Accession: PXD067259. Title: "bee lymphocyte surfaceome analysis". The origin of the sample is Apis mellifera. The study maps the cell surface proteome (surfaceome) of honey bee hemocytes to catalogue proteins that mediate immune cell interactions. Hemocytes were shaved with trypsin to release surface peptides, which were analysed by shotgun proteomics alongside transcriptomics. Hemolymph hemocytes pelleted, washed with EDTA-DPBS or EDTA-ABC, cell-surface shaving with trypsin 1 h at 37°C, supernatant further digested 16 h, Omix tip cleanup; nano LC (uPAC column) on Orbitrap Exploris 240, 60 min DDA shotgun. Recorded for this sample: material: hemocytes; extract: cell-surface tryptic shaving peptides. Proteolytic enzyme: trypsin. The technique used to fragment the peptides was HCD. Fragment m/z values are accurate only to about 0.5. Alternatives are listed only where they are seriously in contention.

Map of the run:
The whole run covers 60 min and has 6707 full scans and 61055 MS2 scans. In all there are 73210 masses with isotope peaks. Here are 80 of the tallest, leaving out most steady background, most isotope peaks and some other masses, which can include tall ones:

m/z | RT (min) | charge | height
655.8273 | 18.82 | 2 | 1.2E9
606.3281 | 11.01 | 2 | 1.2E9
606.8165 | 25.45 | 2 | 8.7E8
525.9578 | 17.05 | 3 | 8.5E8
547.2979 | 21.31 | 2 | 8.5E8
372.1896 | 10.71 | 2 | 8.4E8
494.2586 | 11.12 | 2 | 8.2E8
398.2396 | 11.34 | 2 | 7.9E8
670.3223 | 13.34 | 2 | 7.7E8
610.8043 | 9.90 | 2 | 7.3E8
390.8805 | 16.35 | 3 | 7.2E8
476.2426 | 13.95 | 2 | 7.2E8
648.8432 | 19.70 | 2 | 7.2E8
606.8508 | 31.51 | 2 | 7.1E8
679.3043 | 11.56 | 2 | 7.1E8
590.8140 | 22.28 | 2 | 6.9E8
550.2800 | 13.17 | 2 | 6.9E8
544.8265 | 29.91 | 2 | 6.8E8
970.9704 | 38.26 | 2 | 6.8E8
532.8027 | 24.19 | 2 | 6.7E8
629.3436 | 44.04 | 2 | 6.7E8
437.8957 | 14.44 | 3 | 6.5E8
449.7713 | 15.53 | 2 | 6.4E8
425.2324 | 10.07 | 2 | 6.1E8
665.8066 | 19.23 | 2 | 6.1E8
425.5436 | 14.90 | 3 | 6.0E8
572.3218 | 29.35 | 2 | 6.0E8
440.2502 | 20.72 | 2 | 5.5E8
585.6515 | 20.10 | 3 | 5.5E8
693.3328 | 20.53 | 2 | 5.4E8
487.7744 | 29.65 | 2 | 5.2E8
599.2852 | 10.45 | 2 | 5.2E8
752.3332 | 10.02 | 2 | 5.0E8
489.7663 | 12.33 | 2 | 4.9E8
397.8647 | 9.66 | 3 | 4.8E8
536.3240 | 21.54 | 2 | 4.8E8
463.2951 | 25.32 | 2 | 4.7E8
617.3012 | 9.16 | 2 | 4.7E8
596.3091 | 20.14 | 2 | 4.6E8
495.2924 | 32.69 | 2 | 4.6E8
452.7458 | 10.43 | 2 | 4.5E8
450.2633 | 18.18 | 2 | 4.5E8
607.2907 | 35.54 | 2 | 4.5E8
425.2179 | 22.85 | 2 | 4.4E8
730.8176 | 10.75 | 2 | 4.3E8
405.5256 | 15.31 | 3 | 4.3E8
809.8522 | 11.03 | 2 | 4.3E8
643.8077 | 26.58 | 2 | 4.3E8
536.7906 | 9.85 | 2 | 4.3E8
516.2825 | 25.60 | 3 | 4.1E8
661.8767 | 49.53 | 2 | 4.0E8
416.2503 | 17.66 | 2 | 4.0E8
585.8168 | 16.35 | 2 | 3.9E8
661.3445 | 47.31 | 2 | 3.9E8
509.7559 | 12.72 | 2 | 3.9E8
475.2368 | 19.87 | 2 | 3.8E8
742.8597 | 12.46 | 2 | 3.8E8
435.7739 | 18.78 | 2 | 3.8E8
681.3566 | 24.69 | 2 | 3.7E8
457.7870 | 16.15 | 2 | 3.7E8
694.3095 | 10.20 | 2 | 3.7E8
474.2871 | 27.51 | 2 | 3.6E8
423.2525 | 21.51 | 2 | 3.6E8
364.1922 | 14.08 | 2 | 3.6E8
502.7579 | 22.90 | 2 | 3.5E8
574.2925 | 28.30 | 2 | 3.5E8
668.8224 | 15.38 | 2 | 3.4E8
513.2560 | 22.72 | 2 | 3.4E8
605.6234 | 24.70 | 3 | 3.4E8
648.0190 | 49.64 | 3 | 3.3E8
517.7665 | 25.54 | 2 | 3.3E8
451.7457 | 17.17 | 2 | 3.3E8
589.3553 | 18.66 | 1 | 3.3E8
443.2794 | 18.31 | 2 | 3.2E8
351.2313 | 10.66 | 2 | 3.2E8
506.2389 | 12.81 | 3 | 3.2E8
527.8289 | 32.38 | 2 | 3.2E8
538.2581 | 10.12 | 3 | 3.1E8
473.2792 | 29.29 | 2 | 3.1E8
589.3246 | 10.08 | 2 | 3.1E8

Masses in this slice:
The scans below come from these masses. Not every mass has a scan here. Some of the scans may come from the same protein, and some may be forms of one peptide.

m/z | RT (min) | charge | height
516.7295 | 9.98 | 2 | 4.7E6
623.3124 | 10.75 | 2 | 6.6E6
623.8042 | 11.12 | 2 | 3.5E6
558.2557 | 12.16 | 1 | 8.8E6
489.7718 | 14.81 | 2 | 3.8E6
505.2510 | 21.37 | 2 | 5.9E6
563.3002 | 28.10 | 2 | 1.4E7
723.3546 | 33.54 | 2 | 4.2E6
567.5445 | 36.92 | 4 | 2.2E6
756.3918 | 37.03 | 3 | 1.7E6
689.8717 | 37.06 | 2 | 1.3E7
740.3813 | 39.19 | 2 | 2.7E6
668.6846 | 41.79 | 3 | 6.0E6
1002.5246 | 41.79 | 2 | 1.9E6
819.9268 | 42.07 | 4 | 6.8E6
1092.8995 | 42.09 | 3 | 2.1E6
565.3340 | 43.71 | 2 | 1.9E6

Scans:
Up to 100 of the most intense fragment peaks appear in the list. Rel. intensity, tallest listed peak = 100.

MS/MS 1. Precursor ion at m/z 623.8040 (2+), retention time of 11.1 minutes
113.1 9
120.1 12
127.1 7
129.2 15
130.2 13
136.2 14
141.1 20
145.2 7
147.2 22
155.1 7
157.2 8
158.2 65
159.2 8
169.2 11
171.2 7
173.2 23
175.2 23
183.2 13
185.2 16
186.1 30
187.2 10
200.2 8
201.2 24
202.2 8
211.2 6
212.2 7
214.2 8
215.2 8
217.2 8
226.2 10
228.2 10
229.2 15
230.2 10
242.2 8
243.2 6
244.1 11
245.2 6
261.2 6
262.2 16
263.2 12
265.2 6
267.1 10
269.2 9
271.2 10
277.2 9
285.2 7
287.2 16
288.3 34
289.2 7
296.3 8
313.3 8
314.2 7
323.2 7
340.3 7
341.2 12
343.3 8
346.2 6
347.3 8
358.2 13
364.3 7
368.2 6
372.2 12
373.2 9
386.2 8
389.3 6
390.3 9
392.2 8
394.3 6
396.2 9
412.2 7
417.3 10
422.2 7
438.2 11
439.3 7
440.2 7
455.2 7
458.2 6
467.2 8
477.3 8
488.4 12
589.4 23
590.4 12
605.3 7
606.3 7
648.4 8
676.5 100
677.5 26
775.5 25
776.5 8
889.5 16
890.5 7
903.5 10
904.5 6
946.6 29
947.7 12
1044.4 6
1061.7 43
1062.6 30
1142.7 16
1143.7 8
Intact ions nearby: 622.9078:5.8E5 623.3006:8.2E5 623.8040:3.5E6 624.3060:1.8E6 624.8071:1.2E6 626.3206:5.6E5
Leading candidate: NAN[+0.9840]GNVSTAELR, probability 98%
Peak assignments:
* 175.2 = y1
* 288.3 = y2
* 417.3 = y3
* 488.4 = y4
* 589.4 = y5
* 676.5 = y6
* 775.5 = y7
* 889.5 = y8
* 946.6 = y9
* 1061.7 = y10
* 186.1 = b2
* 358.2 = b4
* 157.2 = y1-H2O
* 271.2 = y2-NH3
* 169.2 = b2-NH3
* 340.3 = b4-H2O
* 341.2 = b4-NH3
* 455.2 = b5-NH3
* 158.2 = a2
* 590.4 = y5 isotope
* 677.5 = y6 isotope
* 776.5 = y7 isotope
* 890.5 = y8 isotope
* 947.7 = y9 isotope
* 1062.6 = y10 isotope

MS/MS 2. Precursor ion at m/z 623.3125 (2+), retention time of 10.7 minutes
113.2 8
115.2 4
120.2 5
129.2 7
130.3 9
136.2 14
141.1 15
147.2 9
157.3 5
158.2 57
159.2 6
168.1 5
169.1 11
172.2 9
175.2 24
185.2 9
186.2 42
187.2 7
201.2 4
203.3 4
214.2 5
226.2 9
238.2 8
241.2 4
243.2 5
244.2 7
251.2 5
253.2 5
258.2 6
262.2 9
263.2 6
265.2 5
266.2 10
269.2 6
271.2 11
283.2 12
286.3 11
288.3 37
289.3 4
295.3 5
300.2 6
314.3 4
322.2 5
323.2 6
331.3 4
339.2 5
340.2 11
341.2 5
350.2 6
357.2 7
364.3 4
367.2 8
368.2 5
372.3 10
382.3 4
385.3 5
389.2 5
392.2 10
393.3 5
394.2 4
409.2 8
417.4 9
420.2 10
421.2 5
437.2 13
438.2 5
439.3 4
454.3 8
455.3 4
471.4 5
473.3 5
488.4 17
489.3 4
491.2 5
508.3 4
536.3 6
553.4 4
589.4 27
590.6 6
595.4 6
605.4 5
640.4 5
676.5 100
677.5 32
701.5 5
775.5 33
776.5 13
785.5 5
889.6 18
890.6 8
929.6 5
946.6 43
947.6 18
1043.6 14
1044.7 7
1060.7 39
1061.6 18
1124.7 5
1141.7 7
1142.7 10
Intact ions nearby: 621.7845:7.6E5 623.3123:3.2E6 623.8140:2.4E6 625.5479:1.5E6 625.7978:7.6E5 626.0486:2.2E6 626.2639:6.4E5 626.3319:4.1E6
Compared with scan 1, the neutral mass is about 0.98 Da lighter. Recurring here: that scan's y2, y3, y4, y5, y6, y7, y8 and y9.
Leading candidate: NANGNVSTAELR, probability 99%
Peak assignments:
* 175.2 = y1
* 288.3 = y2
* 417.4 = y3
* 488.4 = y4
* 589.4 = y5
* 676.5 = y6
* 775.5 = y7
* 889.6 = y8
* 946.6 = y9
* 1060.7 = y10
* 186.2 = b2
* 300.2 = b3
* 357.2 = b4
* 157.3 = y1-H2O
* 271.2 = y2-NH3
* 929.6 = y9-NH3
* 168.1 = b2-H2O
* 169.1 = b2-NH3
* 283.2 = b3-NH3
* 339.2 = b4-H2O
* 340.2 = b4-NH3
* 454.3 = b5-NH3
* 553.4 = b6-NH3
* 640.4 = b7-NH3
* 158.2 = a2
* 1043.6 = y10-NH3 or a11
* 489.3 = y4 isotope
* 590.6 = y5 isotope
* 677.5 = y6 isotope
* 776.5 = y7 isotope
* 890.6 = y8 isotope
* 947.6 = y9 isotope
* 1061.6 = y10 isotope

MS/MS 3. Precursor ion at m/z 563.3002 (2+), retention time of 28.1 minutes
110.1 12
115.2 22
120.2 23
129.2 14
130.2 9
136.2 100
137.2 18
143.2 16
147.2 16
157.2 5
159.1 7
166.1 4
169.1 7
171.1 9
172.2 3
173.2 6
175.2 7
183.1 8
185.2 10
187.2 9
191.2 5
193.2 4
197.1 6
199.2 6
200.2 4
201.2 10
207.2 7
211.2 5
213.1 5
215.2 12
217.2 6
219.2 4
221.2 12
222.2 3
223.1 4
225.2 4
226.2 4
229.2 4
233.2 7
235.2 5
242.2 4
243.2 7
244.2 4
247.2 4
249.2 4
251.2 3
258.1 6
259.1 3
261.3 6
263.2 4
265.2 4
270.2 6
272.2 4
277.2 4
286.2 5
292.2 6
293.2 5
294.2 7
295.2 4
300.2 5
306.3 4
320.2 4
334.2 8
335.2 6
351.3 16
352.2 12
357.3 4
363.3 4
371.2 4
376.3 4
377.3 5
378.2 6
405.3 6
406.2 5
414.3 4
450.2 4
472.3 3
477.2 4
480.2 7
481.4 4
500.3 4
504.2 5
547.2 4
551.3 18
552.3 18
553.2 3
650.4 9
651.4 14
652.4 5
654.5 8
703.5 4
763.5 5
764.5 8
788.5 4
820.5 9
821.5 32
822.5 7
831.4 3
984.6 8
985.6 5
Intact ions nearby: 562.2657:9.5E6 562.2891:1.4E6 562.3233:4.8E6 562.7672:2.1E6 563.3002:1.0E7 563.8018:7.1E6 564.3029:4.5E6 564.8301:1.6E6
Leading candidate: AAYGLVAEGFK, probability 99%
Peak assignments:
* 147.2 = y1
* 294.2 = y2
* 351.3 = y3
* 480.2 = y4
* 551.3 = y5
* 650.4 = y6
* 763.5 = y7
* 820.5 = y8
* 143.2 = b2
* 306.3 = b3
* 363.3 = b4
* 129.2 = y1-H2O
* 277.2 = y2-NH3
* 334.2 = y3-NH3
* 115.2 = a2
* 120.2 = immonium F
* 136.2 = immonium Y

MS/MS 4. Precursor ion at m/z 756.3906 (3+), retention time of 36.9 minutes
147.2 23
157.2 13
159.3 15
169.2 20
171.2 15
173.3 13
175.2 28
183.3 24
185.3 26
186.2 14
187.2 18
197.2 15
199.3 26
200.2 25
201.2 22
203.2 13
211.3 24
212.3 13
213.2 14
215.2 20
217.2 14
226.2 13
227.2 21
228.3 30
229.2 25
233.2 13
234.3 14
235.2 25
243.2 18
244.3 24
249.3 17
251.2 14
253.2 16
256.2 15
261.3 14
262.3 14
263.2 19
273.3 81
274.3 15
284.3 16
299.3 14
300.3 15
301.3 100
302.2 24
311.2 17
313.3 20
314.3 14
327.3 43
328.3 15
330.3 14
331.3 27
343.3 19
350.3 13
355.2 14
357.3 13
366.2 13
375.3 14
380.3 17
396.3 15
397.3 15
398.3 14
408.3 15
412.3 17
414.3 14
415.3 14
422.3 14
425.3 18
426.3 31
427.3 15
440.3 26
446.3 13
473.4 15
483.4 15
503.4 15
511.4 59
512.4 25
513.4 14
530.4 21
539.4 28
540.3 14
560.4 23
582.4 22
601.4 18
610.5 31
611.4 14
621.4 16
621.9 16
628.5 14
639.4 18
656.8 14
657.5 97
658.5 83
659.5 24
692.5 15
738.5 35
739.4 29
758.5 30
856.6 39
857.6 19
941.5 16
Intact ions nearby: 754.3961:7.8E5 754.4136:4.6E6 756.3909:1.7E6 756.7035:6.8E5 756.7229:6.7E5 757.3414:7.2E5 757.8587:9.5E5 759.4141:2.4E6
Leading candidate: HYPLVDHTYDAVVVGAGGAGLR, probability 99%
Peak assignments:
* 175.2 = y1
* 473.4 = y5
* 530.4 = y6
* 601.4 = y7
* 658.5 = y8
* 856.6 = y10
* 301.3 = b2
* 511.4 = b4
* 610.5 = b5
* 157.2 = y1-H2O
* 327.3 = y3-H2O
* 380.3 = b3-H2O
* 273.3 = a2
* 611.4 = b5 isotope
* 659.5 = y8 isotope
* 857.6 = y10 isotope

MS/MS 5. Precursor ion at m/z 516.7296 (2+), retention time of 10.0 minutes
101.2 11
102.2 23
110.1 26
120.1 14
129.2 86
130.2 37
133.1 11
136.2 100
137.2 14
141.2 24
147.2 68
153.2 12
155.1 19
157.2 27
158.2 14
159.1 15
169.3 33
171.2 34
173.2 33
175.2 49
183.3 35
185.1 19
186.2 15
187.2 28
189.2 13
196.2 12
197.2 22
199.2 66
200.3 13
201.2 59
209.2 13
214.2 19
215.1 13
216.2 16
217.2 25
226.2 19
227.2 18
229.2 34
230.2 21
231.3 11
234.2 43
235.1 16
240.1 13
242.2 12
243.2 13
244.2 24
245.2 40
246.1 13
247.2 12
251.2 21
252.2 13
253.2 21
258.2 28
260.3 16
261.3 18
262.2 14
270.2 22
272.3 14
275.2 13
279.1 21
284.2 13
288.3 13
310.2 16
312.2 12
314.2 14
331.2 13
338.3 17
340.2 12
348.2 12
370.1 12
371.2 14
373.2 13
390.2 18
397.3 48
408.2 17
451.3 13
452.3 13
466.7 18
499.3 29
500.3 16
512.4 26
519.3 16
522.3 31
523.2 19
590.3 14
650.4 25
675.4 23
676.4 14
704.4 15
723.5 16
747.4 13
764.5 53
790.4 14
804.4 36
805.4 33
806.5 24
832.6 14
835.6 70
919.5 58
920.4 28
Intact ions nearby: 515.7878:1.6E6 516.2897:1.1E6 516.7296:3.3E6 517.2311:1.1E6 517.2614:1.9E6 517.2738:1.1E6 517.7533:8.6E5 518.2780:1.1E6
Leading candidate: IDEYDYSK, probability 99%
Peak assignments:
* 147.2 = y1
* 234.2 = y2
* 397.3 = y3
* 512.4 = y4
* 675.4 = y5
* 804.4 = y6
* 919.5 = y7
* 229.2 = b2
* 129.2 = y1-H2O
* 217.2 = y2-NH3
* 340.2 = b3-H2O
* 201.2 = a2
* 136.2 = immonium Y
* 920.4 = y7 isotope

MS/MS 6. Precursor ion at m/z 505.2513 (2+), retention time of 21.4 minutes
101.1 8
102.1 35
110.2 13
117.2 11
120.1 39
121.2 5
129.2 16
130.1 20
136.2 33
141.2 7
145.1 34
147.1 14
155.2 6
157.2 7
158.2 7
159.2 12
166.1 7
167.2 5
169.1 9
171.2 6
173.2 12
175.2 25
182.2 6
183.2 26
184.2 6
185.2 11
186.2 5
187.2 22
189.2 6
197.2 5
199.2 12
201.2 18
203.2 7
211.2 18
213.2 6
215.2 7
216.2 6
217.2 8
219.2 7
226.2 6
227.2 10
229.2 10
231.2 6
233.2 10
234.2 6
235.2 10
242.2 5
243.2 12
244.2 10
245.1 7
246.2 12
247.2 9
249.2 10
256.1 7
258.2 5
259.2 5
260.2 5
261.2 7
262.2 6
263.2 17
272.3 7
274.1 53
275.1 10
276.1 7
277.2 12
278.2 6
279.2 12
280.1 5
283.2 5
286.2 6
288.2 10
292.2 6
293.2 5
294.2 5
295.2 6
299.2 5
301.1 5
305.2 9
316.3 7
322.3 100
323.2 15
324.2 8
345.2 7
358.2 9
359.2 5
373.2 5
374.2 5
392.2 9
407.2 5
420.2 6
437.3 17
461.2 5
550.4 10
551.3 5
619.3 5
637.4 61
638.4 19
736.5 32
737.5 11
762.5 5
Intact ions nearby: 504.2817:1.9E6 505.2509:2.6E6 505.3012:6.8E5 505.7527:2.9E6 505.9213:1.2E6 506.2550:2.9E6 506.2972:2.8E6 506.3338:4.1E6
Leading candidate: SGEVSIDFR, probability 99%
Peak assignments:
* 175.2 = y1
* 322.3 = y2
* 437.3 = y3
* 550.4 = y4
* 637.4 = y5
* 736.5 = y6
* 145.1 = b2
* 274.1 = b3
* 373.2 = b4
* 305.2 = y2-NH3
* 420.2 = y3-NH3
* 619.3 = y5-H2O
* 256.1 = b3-H2O
* 117.2 = a2
* 246.2 = a3
* 120.1 = immonium F
* 638.4 = y5 isotope
* 737.5 = y6 isotope

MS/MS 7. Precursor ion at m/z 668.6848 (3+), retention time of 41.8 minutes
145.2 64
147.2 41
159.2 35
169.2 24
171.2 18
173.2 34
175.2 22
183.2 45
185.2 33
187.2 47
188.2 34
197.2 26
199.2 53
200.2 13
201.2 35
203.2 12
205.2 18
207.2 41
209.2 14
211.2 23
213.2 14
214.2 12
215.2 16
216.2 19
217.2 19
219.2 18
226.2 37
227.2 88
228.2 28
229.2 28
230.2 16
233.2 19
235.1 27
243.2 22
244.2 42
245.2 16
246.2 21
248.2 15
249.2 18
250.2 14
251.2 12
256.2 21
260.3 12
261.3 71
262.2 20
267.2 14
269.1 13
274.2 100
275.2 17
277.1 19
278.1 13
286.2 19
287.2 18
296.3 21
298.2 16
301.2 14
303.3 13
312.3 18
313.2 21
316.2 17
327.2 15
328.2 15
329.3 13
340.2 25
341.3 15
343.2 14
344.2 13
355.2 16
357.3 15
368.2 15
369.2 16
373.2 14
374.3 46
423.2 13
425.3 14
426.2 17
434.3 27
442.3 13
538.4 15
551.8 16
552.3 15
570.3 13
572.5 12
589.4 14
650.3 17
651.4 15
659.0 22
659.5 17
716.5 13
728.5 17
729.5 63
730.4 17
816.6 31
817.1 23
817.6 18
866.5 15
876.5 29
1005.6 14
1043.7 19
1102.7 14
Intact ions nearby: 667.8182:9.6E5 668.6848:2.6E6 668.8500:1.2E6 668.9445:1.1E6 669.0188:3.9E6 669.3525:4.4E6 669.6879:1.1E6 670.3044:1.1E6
Compared with scan 6, the neutral mass is about 994.54 Da heavier. Shared peaks include scan 6's b2, b3 and b4.
Leading candidate: SGEVSIDFRPVIDNTLNK, probability 99%
Peak assignments:
* 147.2 = y1
* 261.3 = y2
* 374.3 = y3
* 589.4 = y5
* 659.0 = y11++
* 716.5 = y12++
* 816.6 = y14++
* 145.2 = b2
* 274.2 = b3
* 373.2 = b4
* 243.2 = y2-H2O
* 244.2 = y2-NH3
* 357.3 = y3-NH3
* 256.2 = b3-H2O
* 355.2 = b4-H2O
* 442.3 = b5-H2O
* 246.2 = a3

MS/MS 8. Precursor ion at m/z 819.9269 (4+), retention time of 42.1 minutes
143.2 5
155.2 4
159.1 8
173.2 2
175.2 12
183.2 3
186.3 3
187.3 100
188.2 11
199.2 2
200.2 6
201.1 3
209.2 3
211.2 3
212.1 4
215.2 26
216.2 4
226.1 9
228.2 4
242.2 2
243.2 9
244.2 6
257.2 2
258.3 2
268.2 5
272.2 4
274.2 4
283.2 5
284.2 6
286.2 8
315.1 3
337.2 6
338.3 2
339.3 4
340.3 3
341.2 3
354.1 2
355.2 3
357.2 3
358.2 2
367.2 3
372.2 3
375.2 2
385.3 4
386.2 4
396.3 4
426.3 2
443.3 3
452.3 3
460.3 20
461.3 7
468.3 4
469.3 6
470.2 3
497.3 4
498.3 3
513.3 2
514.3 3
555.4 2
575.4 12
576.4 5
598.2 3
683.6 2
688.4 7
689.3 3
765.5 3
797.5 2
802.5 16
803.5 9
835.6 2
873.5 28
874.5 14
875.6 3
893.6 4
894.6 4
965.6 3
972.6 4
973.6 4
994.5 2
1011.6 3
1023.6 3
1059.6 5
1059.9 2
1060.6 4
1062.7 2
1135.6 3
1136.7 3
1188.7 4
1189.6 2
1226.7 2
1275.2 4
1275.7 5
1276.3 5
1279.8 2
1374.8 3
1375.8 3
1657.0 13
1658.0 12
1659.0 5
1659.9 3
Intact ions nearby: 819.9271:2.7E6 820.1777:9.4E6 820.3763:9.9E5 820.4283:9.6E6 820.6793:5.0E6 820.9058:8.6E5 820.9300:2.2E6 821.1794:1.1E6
Leading candidate: TIAAENKPGETIGPLKPNAGEESVANLDWVR, probability 99%
Peak assignments:
* 175.2 = y1
* 274.2 = y2
* 460.3 = y3
* 575.4 = y4
* 688.4 = y5
* 802.5 = y6
* 873.5 = y7
* 972.6 = y8
* 1188.7 = y10
* 1374.8 = y12
* 1657.0 = y15
* 1226.7 = y23++
* 215.2 = b2
* 286.2 = b3
* 357.2 = b4
* 1011.6 = b10
* 257.2 = y2-NH3
* 443.3 = y3-NH3
* 339.3 = b4-H2O
* 468.3 = b5-H2O
* 187.3 = a2
* 258.3 = a3
* 159.1 = immonium W
* 461.3 = y3 isotope
* 576.4 = y4 isotope
* 689.3 = y5 isotope
* 803.5 = y6 isotope
* 874.5 = y7 isotope
* 1189.6 = y10 isotope
* 1375.8 = y12 isotope
* 1658.0 = y15 isotope

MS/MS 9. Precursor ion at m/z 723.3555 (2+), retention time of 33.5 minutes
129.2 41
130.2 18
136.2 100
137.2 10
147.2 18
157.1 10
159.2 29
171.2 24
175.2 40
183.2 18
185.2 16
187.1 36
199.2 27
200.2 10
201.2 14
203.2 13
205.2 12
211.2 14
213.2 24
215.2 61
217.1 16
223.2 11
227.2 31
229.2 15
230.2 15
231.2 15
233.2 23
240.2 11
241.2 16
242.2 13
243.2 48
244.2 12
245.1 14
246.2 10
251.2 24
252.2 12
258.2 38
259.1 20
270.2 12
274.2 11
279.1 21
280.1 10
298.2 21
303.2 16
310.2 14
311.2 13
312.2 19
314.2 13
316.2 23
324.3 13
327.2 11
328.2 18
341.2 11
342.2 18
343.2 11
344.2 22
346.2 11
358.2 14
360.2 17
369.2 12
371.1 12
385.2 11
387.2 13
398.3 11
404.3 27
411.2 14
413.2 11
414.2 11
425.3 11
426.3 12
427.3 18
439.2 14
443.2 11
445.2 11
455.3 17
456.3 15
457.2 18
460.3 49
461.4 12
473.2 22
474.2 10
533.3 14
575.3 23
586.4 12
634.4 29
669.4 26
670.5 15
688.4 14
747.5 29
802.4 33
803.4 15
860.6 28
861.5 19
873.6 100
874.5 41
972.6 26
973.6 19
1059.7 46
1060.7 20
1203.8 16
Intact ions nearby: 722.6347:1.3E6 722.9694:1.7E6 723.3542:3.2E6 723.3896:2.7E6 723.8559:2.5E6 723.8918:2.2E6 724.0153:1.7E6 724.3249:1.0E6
Against scan 8, the neutral mass is about 1830.98 Da lighter. Shared peaks include that scan's y1, y2, y3, y4, y5, y6, y7 and y8.
Leading candidate: AGEESVANLDWVR, probability 99%
Peak assignments:
* 175.2 = y1
* 274.2 = y2
* 460.3 = y3
* 575.3 = y4
* 688.4 = y5
* 802.4 = y6
* 873.6 = y7
* 972.6 = y8
* 1059.7 = y9
* 129.2 = b2
* 258.2 = b3
* 387.2 = b4
* 157.1 = y1-H2O
* 240.2 = b3-H2O
* 369.2 = b4-H2O
* 230.2 = a3
* 159.2 = immonium W
* 461.4 = y3 isotope
* 803.4 = y6 isotope
* 874.5 = y7 isotope
* 973.6 = y8 isotope
* 1060.7 = y9 isotope

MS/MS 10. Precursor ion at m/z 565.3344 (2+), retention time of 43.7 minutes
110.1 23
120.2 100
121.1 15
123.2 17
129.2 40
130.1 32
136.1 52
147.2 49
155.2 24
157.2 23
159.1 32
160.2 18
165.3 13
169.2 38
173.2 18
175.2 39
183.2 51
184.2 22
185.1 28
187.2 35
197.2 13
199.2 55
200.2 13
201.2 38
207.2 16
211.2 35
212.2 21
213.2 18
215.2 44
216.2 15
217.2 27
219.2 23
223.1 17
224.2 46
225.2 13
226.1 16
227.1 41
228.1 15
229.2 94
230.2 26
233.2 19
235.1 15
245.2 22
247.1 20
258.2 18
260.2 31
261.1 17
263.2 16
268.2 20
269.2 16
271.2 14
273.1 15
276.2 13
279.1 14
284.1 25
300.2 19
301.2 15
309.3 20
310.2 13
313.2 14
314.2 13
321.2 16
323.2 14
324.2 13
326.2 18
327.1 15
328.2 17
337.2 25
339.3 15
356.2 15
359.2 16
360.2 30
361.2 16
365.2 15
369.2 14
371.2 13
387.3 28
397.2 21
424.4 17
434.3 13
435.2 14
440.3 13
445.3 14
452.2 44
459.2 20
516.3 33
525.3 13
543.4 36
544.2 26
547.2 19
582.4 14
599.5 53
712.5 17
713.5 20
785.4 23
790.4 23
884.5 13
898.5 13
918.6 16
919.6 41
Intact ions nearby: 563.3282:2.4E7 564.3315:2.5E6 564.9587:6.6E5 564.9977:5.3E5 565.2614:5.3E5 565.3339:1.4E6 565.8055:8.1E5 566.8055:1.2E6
Leading candidate: LPEGLFNVIK, probability 90%
Peak assignments:
* 147.2 = y1
* 260.2 = y2
* 359.2 = y3
* 790.4 = y7
* 919.6 = y8
* 211.2 = b2
* 397.2 = b4
* 129.2 = y1-H2O
* 183.2 = a2
* 369.2 = a4
* 120.2 = immonium F

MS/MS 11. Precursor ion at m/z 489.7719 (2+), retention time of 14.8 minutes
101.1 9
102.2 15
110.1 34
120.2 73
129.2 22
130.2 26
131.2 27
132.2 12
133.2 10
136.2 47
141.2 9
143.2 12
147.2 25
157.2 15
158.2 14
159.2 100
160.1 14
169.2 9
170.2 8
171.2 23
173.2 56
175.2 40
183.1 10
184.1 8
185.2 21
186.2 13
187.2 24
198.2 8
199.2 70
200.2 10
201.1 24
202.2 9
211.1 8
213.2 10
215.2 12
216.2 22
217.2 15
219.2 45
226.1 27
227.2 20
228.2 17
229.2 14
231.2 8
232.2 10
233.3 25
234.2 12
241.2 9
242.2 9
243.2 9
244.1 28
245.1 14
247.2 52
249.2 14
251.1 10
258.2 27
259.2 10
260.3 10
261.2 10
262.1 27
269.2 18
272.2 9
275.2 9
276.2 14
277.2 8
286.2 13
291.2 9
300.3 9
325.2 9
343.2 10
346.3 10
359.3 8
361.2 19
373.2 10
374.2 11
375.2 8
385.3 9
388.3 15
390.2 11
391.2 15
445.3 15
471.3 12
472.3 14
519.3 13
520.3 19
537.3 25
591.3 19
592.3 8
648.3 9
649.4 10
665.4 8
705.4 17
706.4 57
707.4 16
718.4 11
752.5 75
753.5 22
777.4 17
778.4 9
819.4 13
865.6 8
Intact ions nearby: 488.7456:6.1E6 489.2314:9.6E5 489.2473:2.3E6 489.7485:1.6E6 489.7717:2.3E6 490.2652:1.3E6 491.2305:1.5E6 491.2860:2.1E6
Leading candidate: LLSQFQSR, probability 99%
Peak assignments:
* 175.2 = y1
* 262.1 = y2
* 390.2 = y3
* 537.3 = y4
* 665.4 = y5
* 752.5 = y6
* 865.6 = y7
* 199.2 = a2
* 286.2 = a3
* 120.2 = immonium F
* 753.5 = y6 isotope

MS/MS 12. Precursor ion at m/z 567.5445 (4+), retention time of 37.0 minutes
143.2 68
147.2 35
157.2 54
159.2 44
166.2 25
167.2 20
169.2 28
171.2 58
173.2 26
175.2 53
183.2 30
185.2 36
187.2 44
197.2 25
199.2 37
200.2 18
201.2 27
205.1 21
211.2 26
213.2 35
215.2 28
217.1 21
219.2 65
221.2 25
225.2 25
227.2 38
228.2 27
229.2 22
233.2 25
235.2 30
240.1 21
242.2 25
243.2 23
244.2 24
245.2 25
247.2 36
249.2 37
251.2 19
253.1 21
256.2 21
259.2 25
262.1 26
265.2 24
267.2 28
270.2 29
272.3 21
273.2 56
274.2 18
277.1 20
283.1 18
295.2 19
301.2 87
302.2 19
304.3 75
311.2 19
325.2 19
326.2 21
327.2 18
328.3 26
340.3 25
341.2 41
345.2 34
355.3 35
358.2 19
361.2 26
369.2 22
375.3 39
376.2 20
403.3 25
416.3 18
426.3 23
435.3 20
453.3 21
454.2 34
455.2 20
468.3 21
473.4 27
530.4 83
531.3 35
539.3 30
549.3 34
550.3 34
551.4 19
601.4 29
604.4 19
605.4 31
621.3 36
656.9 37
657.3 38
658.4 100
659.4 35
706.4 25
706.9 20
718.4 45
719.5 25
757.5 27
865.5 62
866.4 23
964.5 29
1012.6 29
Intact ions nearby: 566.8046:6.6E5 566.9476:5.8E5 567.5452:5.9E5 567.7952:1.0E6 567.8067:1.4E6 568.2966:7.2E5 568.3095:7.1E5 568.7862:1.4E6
Same neutral mass as scan 4, at another charge and at about the same time. Shared peaks include scan 4's b2, y1, y5, y6, y7 and y8.
Leading candidate: HYPLVDHTYDAVVVGAGGAGLR, probability 99%
Peak assignments:
* 175.2 = y1
* 345.2 = y3
* 416.3 = y4
* 473.4 = y5
* 530.4 = y6
* 601.4 = y7
* 658.4 = y8
* 757.5 = y9
* 301.2 = b2
* 256.2 = b4++
* 621.3 = b10++
* 656.9 = b11++
* 706.4 = b12++
* 157.2 = y1-H2O
* 270.2 = y2-H2O
* 328.3 = y3-NH3
* 283.1 = b2-H2O
* 273.2 = a2
* 531.3 = y6 isotope
* 659.4 = y8 isotope

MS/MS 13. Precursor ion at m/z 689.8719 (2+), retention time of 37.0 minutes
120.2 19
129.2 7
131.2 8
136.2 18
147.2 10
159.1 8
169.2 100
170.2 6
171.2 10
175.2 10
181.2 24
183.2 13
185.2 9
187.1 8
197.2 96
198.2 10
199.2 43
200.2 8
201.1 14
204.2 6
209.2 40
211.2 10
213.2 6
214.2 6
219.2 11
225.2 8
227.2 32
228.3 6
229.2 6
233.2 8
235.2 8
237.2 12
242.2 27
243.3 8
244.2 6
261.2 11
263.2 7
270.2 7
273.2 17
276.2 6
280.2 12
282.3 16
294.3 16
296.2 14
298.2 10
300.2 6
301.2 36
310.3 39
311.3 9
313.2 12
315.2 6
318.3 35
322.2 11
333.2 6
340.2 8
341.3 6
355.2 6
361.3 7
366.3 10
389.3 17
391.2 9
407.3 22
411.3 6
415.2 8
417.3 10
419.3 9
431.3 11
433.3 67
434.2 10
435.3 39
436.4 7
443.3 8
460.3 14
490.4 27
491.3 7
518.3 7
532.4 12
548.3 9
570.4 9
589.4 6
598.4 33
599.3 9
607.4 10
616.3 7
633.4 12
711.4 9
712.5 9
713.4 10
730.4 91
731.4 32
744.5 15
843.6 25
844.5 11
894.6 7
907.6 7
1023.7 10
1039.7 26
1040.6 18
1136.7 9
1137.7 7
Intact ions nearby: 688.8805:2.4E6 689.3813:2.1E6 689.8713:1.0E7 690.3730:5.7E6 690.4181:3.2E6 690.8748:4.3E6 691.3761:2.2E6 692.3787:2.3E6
Leading candidate: EPIPVIPTVHYN, probability 99%
Peak assignments:
* 296.2 = y2
* 433.3 = y3
* 532.4 = y4
* 633.4 = y5
* 730.4 = y6
* 843.6 = y7
* 1039.7 = y9
* 227.2 = b2
* 340.2 = b3
* 415.2 = y3-H2O
* 712.5 = y6-H2O
* 209.2 = b2-H2O
* 322.2 = b3-H2O
* 419.3 = b4-H2O
* 518.3 = b5-H2O
* 199.2 = a2
* 136.2 = immonium Y
* 434.2 = y3 isotope
* 731.4 = y6 isotope
* 844.5 = y7 isotope
* 1040.6 = y9 isotope

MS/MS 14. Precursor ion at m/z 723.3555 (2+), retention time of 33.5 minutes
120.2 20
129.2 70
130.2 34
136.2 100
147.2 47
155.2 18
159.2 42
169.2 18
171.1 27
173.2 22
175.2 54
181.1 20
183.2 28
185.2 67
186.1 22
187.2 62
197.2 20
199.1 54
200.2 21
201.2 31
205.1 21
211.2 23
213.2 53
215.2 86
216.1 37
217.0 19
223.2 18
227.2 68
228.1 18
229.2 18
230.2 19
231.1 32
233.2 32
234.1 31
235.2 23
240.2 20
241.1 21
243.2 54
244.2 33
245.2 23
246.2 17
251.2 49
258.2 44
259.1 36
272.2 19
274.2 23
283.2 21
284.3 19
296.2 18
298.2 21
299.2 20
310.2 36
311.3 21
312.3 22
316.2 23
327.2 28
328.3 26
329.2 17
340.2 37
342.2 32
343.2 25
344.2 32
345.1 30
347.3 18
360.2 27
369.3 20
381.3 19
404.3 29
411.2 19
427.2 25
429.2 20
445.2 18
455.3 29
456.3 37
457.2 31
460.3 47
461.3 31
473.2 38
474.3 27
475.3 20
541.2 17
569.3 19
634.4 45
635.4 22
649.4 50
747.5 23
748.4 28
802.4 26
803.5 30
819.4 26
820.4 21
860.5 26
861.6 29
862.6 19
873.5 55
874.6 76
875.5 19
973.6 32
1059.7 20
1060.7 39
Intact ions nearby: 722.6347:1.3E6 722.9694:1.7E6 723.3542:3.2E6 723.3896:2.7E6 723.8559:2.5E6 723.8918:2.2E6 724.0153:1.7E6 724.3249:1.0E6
The same precursor as scan 9 and at about the same time. Shared peaks include that scan's b2, b3, y1, y2, y3, y6, y7 and y9.
Leading candidate: AGEESVANLDWVR, probability 90%
Peak assignments:
* 175.2 = y1
* 274.2 = y2
* 460.3 = y3
* 802.4 = y6
* 873.5 = y7
* 1059.7 = y9
* 129.2 = b2
* 258.2 = b3
* 240.2 = b3-H2O
* 369.3 = b4-H2O
* 456.3 = b5-H2O
* 230.2 = a3
* 159.2 = immonium W

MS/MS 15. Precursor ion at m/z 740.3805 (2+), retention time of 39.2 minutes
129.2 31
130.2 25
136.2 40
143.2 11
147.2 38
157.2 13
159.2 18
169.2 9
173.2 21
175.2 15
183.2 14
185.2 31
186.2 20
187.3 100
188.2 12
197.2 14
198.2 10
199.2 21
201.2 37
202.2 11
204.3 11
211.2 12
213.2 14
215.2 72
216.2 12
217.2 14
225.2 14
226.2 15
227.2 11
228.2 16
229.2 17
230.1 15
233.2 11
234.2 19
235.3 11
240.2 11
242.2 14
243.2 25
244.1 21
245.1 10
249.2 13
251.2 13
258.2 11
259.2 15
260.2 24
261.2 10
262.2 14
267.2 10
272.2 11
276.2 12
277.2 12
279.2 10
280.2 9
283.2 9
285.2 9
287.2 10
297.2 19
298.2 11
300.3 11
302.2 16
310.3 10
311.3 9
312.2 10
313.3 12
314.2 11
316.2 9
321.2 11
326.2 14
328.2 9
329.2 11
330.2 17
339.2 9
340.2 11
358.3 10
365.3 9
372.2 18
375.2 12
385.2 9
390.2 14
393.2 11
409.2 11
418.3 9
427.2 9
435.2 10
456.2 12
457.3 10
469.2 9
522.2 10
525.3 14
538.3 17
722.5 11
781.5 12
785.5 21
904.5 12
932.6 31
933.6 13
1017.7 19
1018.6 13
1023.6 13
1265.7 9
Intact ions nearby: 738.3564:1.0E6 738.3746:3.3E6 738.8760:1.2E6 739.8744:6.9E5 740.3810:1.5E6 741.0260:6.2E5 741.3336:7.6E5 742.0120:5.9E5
Leading candidate: TLIEEINEYDLK, probability 95%
Peak assignments:
* 147.2 = y1
* 260.2 = y2
* 375.2 = y3
* 538.3 = y4
* 781.5 = y6
* 1023.6 = y8
* 1265.7 = y10
* 215.2 = b2
* 328.2 = b3
* 129.2 = y1-H2O
* 242.2 = y2-H2O
* 358.3 = y3-NH3
* 197.2 = b2-H2O
* 310.3 = b3-H2O
* 187.3 = a2
* 300.3 = a3
* 136.2 = immonium Y

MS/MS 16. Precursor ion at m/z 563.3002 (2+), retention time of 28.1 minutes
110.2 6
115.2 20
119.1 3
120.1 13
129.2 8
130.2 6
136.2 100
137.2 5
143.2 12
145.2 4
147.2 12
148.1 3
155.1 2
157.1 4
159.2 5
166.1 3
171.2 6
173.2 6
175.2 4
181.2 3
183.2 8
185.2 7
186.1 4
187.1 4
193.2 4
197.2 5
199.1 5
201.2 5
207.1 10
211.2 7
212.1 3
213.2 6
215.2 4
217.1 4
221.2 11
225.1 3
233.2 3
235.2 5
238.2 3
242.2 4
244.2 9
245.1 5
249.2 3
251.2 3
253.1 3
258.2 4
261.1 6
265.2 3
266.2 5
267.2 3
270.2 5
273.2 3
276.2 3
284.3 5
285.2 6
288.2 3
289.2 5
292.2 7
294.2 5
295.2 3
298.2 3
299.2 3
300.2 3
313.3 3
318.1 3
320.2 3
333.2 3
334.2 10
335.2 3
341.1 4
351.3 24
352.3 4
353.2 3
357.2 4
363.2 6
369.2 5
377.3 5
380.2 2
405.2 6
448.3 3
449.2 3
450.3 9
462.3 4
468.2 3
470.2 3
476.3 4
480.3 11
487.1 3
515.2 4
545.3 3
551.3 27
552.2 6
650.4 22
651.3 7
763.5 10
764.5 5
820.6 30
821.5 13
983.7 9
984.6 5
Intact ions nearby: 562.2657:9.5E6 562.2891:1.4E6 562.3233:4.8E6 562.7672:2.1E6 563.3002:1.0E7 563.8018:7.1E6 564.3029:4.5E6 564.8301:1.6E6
The same precursor as scan 3 and at about the same time. The peaks in common include scan 3's y1, y2, y3, y4, y5, y6, y7 and y8.
Leading candidate: AAYGLVAEGFK, probability 99%
Peak assignments:
* 147.2 = y1
* 294.2 = y2
* 351.3 = y3
* 480.3 = y4
* 551.3 = y5
* 650.4 = y6
* 763.5 = y7
* 820.6 = y8
* 983.7 = y9
* 143.2 = b2
* 363.2 = b4
* 476.3 = b5
* 129.2 = y1-H2O
* 334.2 = y3-NH3
* 462.3 = y4-H2O
* 288.2 = b3-H2O
* 115.2 = a2
* 120.1 = immonium F
* 136.2 = immonium Y
* 352.3 = y3 isotope
* 552.2 = y5 isotope
* 651.3 = y6 isotope
* 764.5 = y7 isotope
* 821.5 = y8 isotope
* 984.6 = y9 isotope

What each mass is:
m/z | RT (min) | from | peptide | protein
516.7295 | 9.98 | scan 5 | IDEYDYSK | Succinate dehydrogenase [ubiquinone] flavoprotein subunit, mitochondrial (A0A7M7R990)
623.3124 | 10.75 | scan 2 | NANGNVSTAELR | Succinate dehydrogenase [ubiquinone] flavoprotein subunit, mitochondrial (A0A7M7R990)
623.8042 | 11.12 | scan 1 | NAN[+0.9840]GNVSTAELR | Succinate dehydrogenase [ubiquinone] flavoprotein subunit, mitochondrial (A0A7M7R990)
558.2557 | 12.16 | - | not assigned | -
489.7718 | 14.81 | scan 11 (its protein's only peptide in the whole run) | LLSQFQSR | 28S ribosomal protein S18c, mitochondrial (A0A7M7LN02) (rests on one peptide)
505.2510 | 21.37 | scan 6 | SGEVSIDFR | Succinate dehydrogenase [ubiquinone] flavoprotein subunit, mitochondrial (A0A7M7R990)
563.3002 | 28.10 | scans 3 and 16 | AAYGLVAEGFK | Succinate dehydrogenase [ubiquinone] flavoprotein subunit, mitochondrial (A0A7M7R990)
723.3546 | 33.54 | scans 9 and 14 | AGEESVANLDWVR | Succinate dehydrogenase [ubiquinone] flavoprotein subunit, mitochondrial (A0A7M7R990)
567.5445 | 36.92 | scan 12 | HYPLVDHTYDAVVVGAGGAGLR | Succinate dehydrogenase [ubiquinone] flavoprotein subunit, mitochondrial (A0A7M7R990)
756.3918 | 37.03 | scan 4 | HYPLVDHTYDAVVVGAGGAGLR | Succinate dehydrogenase [ubiquinone] flavoprotein subunit, mitochondrial (A0A7M7R990)
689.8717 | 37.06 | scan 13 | EPIPVIPTVHYN | Succinate dehydrogenase [ubiquinone] flavoprotein subunit, mitochondrial (A0A7M7R990)
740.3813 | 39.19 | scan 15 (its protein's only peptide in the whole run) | TLIEEINEYDLK | DNA primase (A0A7M7MTP3) (rests on one peptide)
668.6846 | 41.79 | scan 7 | SGEVSIDFRPVIDNTLNK | Succinate dehydrogenase [ubiquinone] flavoprotein subunit, mitochondrial (A0A7M7R990)
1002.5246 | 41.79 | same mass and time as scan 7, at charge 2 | SGEVSIDFRPVIDNTLNK | Succinate dehydrogenase [ubiquinone] flavoprotein subunit, mitochondrial (A0A7M7R990)
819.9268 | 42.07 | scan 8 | TIAAENKPGETIGPLKPNAGEESVANLDWVR | Succinate dehydrogenase [ubiquinone] flavoprotein subunit, mitochondrial (A0A7M7R990)
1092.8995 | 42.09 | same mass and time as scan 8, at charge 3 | TIAAENKPGETIGPLKPNAGEESVANLDWVR | Succinate dehydrogenase [ubiquinone] flavoprotein subunit, mitochondrial (A0A7M7R990)
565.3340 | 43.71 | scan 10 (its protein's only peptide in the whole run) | LPEGLFNVIK | Neuropathy target esterase sws (A0A7M7IGH8) (rests on one peptide)

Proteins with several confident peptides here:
- Scans 1, 2, 3, 4, 5, 6, 7, 8, 9, 12, 13, 14 and 16: 9 peptides of Succinate dehydrogenase [ubiquinone] flavoprotein subunit, mitochondrial (LOC550667, A0A7M7R990). These scans cover residues 51-83, 395-406, 467-509, 598-605 and 631-648 of its 661 residues.